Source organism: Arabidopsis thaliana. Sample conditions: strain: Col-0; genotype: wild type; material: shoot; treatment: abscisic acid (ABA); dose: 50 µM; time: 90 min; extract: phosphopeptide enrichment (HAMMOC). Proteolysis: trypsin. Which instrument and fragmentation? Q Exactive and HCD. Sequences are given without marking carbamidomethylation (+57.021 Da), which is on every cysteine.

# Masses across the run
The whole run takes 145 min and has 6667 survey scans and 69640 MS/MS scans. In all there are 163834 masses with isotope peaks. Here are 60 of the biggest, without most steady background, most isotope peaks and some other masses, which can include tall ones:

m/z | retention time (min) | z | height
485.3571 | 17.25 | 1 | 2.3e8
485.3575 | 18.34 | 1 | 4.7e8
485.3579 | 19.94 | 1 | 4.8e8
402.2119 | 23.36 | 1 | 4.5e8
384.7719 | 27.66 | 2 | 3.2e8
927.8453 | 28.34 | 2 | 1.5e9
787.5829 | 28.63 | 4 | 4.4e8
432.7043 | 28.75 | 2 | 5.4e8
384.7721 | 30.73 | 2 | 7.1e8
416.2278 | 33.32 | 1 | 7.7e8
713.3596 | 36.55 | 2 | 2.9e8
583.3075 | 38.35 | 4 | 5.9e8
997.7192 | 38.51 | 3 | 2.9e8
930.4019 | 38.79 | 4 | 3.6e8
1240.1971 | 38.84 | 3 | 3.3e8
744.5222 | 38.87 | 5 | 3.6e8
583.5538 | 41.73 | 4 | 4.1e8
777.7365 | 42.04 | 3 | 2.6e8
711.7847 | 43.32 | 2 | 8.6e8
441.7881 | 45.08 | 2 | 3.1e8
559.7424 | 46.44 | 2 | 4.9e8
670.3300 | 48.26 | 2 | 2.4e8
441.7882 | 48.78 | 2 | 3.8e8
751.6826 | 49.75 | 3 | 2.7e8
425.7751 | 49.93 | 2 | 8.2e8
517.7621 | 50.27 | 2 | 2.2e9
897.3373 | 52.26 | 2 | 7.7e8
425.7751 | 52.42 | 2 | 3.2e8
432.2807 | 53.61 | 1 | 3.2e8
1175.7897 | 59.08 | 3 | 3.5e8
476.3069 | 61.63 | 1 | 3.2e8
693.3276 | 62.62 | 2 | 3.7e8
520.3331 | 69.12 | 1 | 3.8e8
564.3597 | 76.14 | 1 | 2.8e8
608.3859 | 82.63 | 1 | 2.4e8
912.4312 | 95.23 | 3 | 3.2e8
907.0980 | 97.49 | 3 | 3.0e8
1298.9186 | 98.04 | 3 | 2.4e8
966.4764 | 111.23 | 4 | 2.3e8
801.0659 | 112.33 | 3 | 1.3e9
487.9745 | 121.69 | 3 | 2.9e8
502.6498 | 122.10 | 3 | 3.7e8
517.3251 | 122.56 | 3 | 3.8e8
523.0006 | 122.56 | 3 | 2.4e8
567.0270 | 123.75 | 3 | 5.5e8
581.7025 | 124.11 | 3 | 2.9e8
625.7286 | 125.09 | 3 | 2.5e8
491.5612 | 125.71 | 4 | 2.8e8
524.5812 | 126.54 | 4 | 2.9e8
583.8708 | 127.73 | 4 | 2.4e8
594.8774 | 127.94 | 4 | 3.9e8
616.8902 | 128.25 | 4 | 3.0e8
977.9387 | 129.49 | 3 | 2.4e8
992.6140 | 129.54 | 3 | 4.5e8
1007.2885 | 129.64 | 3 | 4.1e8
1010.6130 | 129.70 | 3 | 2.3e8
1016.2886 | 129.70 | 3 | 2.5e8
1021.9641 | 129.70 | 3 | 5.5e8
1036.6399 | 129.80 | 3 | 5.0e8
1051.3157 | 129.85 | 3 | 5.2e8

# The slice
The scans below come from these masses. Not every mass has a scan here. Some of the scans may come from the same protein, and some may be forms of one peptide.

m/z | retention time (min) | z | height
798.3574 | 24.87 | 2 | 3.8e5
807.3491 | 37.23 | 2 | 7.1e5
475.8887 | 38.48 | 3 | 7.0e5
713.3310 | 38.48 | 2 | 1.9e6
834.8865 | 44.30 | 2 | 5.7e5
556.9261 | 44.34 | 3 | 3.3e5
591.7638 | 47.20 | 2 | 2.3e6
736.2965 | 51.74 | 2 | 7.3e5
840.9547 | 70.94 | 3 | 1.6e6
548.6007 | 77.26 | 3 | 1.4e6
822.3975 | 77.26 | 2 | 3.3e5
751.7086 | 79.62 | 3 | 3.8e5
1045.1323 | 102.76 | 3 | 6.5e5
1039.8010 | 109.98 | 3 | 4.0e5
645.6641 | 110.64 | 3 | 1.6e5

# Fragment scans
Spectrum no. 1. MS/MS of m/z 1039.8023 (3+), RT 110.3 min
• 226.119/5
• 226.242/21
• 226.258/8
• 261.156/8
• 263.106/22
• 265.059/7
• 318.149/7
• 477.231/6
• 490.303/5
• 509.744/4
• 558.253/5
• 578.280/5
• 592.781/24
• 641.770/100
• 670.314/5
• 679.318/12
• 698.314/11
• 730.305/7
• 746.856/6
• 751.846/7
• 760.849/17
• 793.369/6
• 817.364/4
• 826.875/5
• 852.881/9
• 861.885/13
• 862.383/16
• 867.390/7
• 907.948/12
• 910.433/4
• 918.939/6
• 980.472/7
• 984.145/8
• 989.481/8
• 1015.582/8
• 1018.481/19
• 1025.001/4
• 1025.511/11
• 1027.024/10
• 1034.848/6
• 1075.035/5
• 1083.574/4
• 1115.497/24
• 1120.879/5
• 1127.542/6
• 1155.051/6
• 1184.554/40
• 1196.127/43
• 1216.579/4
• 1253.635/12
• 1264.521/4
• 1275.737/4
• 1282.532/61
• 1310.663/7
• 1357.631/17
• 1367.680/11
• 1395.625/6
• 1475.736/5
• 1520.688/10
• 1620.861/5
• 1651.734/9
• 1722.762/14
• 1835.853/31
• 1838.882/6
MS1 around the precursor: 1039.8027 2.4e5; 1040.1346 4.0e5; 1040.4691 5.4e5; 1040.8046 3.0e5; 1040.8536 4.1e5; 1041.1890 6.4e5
Ranking:
  TVDDGIHELFTEYMALPS[Phospho]PQNTTSEGGK (secure)
Fragment annotation: 226.119 internal PQ; 261.156 y3; 265.059 internal PS[Phospho]; 477.231 y5; 509.744 y10^2; 578.280 y6; 592.781 y12-98^2; 641.770 y12^2; 670.314 b12-18^2; 679.318 y7; 698.314 y13^2; 751.846 b13-18^2; 760.849 b13^2; 793.369 y8; 817.364 b14-18^2; 852.881 b15-18^2; 861.885 b15^2; 862.383 b15^2 iso1; 867.390 b8; 980.472 b9; 1018.481 y10; 1127.542 b10; 1184.554 y12-98; 1264.521 y12-18; 1282.532 y12; 1357.631 b12; 1395.625 y13; 1520.688 b13; 1651.734 b14; 1722.762 b15; 1835.853 b16

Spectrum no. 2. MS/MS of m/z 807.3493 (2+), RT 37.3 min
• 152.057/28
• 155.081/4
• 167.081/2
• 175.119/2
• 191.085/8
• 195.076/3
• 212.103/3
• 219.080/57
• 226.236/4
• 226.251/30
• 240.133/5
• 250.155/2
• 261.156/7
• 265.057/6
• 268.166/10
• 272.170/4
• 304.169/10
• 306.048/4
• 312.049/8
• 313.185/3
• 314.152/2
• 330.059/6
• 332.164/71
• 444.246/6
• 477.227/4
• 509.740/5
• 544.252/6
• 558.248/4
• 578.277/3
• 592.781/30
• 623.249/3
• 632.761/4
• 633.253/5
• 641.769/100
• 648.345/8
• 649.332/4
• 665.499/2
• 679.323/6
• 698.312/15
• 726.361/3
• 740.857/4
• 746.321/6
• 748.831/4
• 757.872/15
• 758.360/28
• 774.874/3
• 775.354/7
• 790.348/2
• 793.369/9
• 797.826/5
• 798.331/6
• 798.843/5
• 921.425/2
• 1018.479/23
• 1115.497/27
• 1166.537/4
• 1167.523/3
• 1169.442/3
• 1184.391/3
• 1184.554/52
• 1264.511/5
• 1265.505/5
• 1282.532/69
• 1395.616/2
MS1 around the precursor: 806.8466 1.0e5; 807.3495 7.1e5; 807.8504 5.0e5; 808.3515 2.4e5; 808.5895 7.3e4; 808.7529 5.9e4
Compared with scan 1, this peptide measures about 1503.70 Da lighter. The peaks in common include that scan's y7, y8, y10, y10^2, y12, y12^2, y13 and y13^2.
Ranking:
  M[Oxidation]ALPS[Phospho]PQNTTSEGGK (secure)
Fragment annotation: 155.081 b2-64; 191.085 a2; 219.080 b2; 261.156 y3; 265.057 internal PS[Phospho]; 268.166 b3-64; 304.169 a3; 314.152 b3-18; 332.164 b3; 477.227 y5; 509.740 y10^2; 544.252 y11-98^2; 578.277 y6; 592.781 y12-98^2; 632.761 y12-18^2; 633.253 y12-17^2; 641.769 y12^2; 679.323 y7; 698.312 y13^2; 758.360 parent-98^2; 775.354 y8-18; 793.369 y8; 921.425 y9; 1018.479 y10; 1184.554 y12-98; 1264.511 y12-18; 1265.505 y12-17; 1282.532 y12; 1395.616 y13

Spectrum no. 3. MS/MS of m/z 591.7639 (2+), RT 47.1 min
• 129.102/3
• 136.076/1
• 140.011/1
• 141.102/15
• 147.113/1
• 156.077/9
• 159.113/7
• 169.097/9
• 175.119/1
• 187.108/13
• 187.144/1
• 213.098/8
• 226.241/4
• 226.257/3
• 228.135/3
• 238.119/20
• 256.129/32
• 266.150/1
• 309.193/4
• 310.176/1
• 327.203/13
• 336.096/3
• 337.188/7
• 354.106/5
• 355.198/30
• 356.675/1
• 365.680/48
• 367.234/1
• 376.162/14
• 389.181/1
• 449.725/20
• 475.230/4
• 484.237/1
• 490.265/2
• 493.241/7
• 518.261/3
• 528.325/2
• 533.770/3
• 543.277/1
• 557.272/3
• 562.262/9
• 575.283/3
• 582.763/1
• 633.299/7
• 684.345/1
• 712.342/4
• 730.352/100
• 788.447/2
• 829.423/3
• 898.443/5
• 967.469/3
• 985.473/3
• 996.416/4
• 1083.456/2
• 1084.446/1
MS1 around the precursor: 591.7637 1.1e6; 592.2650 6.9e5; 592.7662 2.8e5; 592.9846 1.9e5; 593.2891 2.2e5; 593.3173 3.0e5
Ranking:
  VSS[Phospho]VPASVYGH (secure)
Fragment annotation: 136.076 imm Y; 156.077 y1; 159.113 a2; 169.097 b2-18; 187.108 b2; 213.098 y2; 256.129 b3-98; 336.096 b3-18; 354.106 b3; 355.198 b4-98; 356.675 y7-18^2; 365.680 y7^2; 376.162 y3; 449.725 y9-98^2; 475.230 y4; 493.241 y10-98^2; 518.261 internal PASVY; 562.262 y5; 575.283 internal PASVYG; 582.763 parent-18^2; 633.299 y6; 712.342 y7-18; 730.352 y7; 829.423 y8; 898.443 y9-98; 985.473 y10-98; 996.416 y9; 1083.456 y10

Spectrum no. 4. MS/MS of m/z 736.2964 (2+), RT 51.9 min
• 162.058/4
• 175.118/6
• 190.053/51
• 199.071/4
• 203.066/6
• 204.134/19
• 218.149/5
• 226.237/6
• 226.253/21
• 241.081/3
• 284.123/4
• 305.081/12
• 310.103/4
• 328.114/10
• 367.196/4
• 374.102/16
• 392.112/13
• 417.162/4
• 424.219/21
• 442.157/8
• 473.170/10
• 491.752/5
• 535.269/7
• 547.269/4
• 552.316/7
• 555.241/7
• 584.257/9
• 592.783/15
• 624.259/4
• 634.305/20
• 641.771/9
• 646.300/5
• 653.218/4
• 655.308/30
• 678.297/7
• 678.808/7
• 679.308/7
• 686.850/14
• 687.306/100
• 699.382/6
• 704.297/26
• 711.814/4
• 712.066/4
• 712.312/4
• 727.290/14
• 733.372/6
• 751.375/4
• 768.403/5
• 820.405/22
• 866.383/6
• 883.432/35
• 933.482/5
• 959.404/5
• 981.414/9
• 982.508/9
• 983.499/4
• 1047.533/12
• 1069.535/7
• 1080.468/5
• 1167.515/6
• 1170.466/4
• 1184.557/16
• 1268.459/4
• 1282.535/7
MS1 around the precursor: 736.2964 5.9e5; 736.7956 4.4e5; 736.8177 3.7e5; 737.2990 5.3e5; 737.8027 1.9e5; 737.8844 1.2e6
Ranking: no peptide assigned

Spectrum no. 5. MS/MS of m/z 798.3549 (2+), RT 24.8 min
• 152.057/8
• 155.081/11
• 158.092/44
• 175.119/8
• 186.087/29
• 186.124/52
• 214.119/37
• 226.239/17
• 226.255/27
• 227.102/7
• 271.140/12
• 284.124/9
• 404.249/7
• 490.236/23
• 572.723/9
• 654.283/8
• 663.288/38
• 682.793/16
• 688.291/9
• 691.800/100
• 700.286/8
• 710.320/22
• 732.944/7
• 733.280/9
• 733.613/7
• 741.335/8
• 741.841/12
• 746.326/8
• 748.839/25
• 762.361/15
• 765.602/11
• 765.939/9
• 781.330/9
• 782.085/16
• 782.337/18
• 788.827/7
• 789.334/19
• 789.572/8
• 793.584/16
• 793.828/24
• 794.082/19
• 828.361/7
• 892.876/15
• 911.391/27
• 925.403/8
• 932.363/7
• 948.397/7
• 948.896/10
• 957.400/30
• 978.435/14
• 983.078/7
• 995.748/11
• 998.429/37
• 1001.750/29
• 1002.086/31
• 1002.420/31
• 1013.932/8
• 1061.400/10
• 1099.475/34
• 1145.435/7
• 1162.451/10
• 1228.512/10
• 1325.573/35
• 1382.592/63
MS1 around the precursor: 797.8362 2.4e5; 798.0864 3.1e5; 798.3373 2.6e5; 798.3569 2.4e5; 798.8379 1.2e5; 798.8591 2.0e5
Ranking:
  NVGPETSNSGYGSGNR (secure)
Fragment annotation: 155.081 internal GP; 158.092 y1-17; 175.119 y1; 186.124 a2; 214.119 b2; 227.102 internal PE; 271.140 b3; 284.124 internal GPE; 490.236 y5; 654.283 y13-18^2; 663.288 y13^2; 682.793 y14-18^2; 691.800 y14^2; 710.320 y7; 741.335 y15^2; 741.841 y15^2 iso1; 782.337 b8-17; 911.391 y9; 925.403 b10-18; 998.429 y10; 1099.475 y11; 1228.512 y12; 1325.573 y13; 1382.592 y14

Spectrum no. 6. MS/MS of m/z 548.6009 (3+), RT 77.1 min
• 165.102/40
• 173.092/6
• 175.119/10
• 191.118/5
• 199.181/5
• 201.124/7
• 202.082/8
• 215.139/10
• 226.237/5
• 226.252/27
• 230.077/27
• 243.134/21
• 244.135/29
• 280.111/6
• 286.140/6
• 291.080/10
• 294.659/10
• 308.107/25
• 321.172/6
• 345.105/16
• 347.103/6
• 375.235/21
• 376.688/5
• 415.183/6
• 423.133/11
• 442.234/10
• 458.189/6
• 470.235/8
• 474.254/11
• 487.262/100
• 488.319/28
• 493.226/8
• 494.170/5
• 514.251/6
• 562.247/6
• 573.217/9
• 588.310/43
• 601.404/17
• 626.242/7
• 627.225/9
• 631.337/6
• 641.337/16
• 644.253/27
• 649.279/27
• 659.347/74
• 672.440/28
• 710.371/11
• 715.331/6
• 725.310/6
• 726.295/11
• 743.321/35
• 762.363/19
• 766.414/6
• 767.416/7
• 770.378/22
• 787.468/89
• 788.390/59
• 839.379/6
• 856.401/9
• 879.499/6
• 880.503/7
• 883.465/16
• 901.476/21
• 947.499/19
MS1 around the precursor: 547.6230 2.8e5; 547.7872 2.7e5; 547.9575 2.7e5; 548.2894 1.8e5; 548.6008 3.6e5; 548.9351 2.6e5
Ranking:
  NDDLDAVLEATPQSR (secure)
Fragment annotation: 173.092 internal AT; 175.119 y1; 202.082 a2; 215.139 internal LE-28; 230.077 b2; 243.134 internal LE; 244.135 y4^2; 286.140 internal DAV; 294.659 y5^2; 321.172 y6-18^2; 345.105 b3; 415.183 internal DLDA; 442.234 y8-18^2; 458.189 b4; 470.235 y4-17; 487.262 y4; 573.217 b5; 588.310 y5; 626.242 b6-18; 627.225 b6-17; 641.337 y6-18; 644.253 b6; 659.347 y6; 715.331 a7; 725.310 b7-18; 726.295 b7-17; 743.321 b7; 770.378 y7-18; 788.390 y7; 839.379 b8-17; 856.401 b8; 883.465 y8-18; 901.476 y8
Likely also present: FCDALISIR, 2+, precursor 547.79. Ions: 308.107 b2; 375.235 y3; 423.133 b3; 488.319 y4; 494.170 b4; 601.404 y5; 672.440 y6; 787.468 y7; 947.499 y8

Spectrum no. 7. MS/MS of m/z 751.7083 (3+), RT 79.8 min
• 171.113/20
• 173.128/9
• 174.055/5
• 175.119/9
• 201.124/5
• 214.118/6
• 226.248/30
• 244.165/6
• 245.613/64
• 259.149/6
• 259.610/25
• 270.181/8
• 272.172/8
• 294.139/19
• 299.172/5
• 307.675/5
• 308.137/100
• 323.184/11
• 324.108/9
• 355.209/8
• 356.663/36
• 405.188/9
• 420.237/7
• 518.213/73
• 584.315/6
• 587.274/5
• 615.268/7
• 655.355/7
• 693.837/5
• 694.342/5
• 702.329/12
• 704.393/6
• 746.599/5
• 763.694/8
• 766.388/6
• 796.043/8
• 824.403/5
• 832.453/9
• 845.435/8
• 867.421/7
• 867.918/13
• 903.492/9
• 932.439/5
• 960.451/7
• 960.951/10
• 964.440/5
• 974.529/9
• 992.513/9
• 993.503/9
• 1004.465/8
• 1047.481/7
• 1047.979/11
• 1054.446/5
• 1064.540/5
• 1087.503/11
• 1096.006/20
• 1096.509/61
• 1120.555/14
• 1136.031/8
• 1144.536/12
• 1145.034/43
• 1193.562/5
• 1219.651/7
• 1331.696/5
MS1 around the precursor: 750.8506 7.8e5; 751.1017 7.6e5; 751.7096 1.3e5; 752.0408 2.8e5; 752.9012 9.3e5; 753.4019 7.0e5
Ranking:
  EW[Trp->Kynurenin]LLESNASSSAAAQNASATIK (outside chance)
Fragment annotation: 704.393 y7; 832.453 y8; 903.492 y9; 974.529 y10

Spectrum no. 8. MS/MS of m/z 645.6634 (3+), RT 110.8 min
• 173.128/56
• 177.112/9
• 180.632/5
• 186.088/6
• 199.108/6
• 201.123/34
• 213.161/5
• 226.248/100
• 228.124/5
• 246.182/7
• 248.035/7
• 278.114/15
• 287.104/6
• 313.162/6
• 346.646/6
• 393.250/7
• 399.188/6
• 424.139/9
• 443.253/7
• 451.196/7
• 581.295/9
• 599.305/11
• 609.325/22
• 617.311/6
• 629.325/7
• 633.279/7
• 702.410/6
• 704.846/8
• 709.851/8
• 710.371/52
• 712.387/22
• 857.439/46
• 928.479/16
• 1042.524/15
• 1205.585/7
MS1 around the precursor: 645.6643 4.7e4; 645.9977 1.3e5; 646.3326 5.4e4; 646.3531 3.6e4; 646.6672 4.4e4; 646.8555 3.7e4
Ranking:
  TVLESSIYNAFTSEFVK (secure)
Fragment annotation: 173.128 a2; 186.088 internal NA; 201.123 b2; 213.161 internal VL; 246.182 y2; 278.114 internal YN; 393.250 y3; 443.253 b4; 599.305 b6-18; 609.325 y5; 617.311 b6; 710.371 y6; 712.387 b7-18; 857.439 y7; 928.479 y8; 1042.524 y9; 1205.585 y10

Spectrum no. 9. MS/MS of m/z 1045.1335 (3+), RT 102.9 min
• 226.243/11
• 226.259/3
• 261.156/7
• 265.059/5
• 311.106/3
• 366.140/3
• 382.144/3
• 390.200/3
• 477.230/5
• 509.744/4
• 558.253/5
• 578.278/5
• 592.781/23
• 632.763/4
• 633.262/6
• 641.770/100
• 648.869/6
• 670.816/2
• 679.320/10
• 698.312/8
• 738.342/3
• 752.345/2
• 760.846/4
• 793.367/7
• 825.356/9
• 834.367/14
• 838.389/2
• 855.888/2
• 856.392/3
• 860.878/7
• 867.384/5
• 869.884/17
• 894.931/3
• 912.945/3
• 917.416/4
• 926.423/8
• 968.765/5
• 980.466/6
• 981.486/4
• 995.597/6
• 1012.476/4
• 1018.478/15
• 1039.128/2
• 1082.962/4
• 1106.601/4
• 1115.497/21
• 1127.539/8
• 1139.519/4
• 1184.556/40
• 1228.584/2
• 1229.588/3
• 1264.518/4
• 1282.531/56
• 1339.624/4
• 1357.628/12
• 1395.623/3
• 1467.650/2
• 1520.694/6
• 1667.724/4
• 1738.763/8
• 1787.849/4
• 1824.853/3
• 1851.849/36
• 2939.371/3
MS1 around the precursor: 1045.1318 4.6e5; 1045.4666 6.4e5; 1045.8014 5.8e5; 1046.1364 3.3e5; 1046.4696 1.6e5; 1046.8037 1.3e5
Compared with scan 1, the neutral mass is about 15.99 Da heavier. The peaks in common include that scan's y7, y8, y10, y10^2, y12, y12^2, y13 and y13^2. Shifted by that mass, divided by the ion's charge: scan 1's b14 to 1667.724, b15 to 1738.763, b15^2 to 869.884, b16 to 1851.849.
Ranking:
  TVDDGIHELFTEYM[Oxidation]ALPS[Phospho]PQNTTSEGGK (secure)
Fragment annotation: 261.156 y3; 265.059 internal PS[Phospho]; 311.106 internal YM[Oxidation]; 382.144 internal YM[Oxidation]A; 390.200 y4; 477.230 y5; 509.744 y10^2; 578.278 y6; 592.781 y12-98^2; 632.763 y12-18^2; 633.262 y12-17^2; 641.770 y12^2; 679.320 y7; 698.312 y13^2; 738.342 b7; 760.846 b13^2; 793.367 y8; 825.356 b14-18^2; 834.367 b14^2; 860.878 b15-18^2; 867.384 b8; 869.884 b15^2; 917.416 b16-18^2; 926.423 b16^2; 980.466 b9; 1012.476 parent-98^3; 1018.478 y10; 1039.128 parent-18^3; 1127.539 b10; 1184.556 y12-98; 1228.584 b11; 1229.588 b11 iso1; 1264.518 y12-18; 1282.531 y12; 1339.624 b12-18; 1357.628 b12; 1395.623 y13; 1520.694 b13; 1667.724 b14; 1738.763 b15; 1787.849 b16-64; 1851.849 b16

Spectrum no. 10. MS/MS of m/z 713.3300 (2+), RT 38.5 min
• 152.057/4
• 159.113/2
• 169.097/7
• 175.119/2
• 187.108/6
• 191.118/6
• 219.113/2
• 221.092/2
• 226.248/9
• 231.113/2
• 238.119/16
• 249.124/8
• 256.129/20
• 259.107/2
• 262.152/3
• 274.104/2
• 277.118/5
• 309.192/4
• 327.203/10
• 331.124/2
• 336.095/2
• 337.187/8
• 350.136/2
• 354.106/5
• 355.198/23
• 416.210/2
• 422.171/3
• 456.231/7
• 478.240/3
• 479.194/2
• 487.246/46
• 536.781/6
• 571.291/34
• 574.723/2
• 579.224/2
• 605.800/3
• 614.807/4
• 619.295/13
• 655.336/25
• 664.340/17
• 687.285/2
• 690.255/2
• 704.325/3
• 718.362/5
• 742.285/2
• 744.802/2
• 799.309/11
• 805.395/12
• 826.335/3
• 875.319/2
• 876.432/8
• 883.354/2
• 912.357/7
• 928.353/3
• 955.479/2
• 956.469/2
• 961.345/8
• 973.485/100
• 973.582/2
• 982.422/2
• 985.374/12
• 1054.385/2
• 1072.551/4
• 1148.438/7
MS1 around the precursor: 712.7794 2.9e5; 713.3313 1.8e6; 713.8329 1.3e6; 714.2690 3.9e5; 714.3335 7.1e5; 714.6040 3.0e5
Against scan 3, the neutral mass is about 243.13 Da heavier. Shared peaks include that scan's b2 and b3. Shifted by that mass: that scan's y2 to 456.231 (y4 here), y3 to 619.295 (y5 here), y4 to 718.362 (y6 here), y5 to 805.395 (y7 here), y6 to 876.432 (y8 here).
Ranking:
  VSS[Phospho]VPASVYGHSR (secure)
Fragment annotation: 159.113 a2; 169.097 b2-18; 175.119 y1; 187.108 b2; 221.092 internal YG; 256.129 b3-98; 262.152 y2; 336.095 b3-18; 354.106 b3; 355.198 b4-98; 456.231 y4; 478.240 y9-18^2; 487.246 y9^2; 536.781 y10^2; 571.291 y11-98^2; 614.807 y12-98^2; 619.295 y5; 664.340 parent-98^2; 704.325 parent-18^2; 718.362 y6; 805.395 y7; 876.432 y8; 955.479 y9-18; 973.485 y9; 1072.551 y10

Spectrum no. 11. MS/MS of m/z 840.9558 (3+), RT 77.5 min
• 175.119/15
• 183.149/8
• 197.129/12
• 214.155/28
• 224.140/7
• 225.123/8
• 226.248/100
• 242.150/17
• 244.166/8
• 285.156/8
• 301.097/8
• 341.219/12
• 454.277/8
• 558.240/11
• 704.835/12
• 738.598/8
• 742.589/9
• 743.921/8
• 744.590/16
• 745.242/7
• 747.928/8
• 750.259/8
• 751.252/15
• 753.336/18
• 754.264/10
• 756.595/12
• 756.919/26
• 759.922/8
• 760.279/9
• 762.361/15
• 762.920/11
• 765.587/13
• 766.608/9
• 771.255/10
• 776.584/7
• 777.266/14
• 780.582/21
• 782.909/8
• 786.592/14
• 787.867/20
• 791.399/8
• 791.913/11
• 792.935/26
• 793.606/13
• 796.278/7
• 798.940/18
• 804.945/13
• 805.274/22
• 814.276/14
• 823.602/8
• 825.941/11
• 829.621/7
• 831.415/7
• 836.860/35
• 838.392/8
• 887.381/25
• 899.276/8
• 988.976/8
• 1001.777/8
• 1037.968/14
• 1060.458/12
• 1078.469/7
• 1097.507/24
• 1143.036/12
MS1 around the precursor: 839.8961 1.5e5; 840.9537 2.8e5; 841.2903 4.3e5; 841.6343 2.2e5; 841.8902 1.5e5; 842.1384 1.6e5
Ranking: no peptide assigned

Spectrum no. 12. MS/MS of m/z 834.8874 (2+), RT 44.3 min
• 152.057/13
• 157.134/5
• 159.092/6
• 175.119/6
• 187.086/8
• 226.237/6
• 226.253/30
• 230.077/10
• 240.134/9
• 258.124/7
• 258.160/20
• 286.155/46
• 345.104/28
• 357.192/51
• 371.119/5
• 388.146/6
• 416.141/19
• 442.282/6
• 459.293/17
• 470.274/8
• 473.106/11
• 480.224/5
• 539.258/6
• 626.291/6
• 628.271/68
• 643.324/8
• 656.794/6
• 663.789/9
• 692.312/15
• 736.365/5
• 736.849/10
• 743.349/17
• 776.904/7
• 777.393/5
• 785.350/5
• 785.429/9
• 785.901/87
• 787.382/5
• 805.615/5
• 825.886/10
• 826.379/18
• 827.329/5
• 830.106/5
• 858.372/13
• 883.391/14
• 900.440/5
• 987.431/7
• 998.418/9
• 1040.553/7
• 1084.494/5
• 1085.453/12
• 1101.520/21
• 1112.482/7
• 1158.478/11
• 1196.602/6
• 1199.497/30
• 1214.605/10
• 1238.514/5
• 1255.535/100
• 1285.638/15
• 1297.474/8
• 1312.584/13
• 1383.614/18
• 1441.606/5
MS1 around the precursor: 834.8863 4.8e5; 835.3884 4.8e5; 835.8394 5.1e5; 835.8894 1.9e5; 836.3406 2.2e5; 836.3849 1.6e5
Ranking:
  VWAINSDGAES[Phospho]PSKK (probable)
  VWAINSDGAESPS[Phospho]KK (outside chance)
Too few site-determining ions to place the modification firmly.
Fragment annotation, assuming the first: 159.092 imm W; 258.124 internal WA; 258.160 a2; 286.155 b2; 357.192 b3; 442.282 a4; 459.293 y4; 470.274 b4; 626.291 y5; 643.324 y13-98^2; 656.794 y12^2; 692.312 y13^2; 736.365 y14-98^2; 785.350 y14^2; 785.901 parent-98^2; 825.886 parent-18^2; 826.379 y7; 883.391 y8; 900.440 y9-98; 998.418 y9; 1085.453 y10; 1101.520 y11-98; 1199.497 y11; 1214.605 y12-98; 1285.638 y13-98; 1312.584 y12; 1383.614 y13

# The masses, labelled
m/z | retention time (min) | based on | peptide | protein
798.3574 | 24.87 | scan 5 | NVGPETSNSGYGSGNR | CKL3
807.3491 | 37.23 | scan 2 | M[Oxidation]ALPS[Phospho]PQNTTSEGGK | HAT
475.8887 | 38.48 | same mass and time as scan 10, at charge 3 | VSS[Phospho]VPASVYGHSR | Uncharacterized protein (Q8LGJ9)
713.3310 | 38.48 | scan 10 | VSS[Phospho]VPASVYGHSR | Uncharacterized protein (Q8LGJ9)
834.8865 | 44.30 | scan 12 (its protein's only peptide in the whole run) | VWAINSDGAES[Phospho]PSKK (site uncertain) | At2g35430 (rests on one peptide)
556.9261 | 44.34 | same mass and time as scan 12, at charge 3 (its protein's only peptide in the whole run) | VWAINSDGAES[Phospho]PSKK (site uncertain) | At2g35430 (rests on one peptide)
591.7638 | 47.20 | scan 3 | VSS[Phospho]VPASVYGH | Uncharacterized protein (Q8LGJ9)
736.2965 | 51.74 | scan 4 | no label | -
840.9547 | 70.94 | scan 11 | no label | -
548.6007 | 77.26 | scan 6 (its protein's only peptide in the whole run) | NDDLDAVLEATPQSR | Uncharacterized protein (A0A5S9UQ30) (rests on one peptide)
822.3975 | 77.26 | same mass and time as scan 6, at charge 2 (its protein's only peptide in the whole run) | NDDLDAVLEATPQSR | Uncharacterized protein (A0A5S9UQ30) (rests on one peptide)
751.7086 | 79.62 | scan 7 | EW[Trp->Kynurenin]LLESNASSSAAAQNASATIK (only a guess) | HAT, if the peptide is right
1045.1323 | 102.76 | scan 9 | TVDDGIHELFTEYM[Oxidation]ALPS[Phospho]PQNTTSEGGK | HAT
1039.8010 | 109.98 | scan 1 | TVDDGIHELFTEYMALPS[Phospho]PQNTTSEGGK | HAT
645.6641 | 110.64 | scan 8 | TVLESSIYNAFTSEFVK | Peptidase A1 domain-containing protein (A0A5S9SDS5)

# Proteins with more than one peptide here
- Scans 1, 2 and 9: 2 peptides of Zinc finger BED domain-containing protein DAYSLEEPER (HAT, Q9M2N5). These scans cover residues 543-570 of its 696 residues. Scan 7 may belong here too.
- Scans 3 and 10: 2 peptides of Uncharacterized protein (Q8LGJ9). These scans cover residues 27-39 of its 114 residues.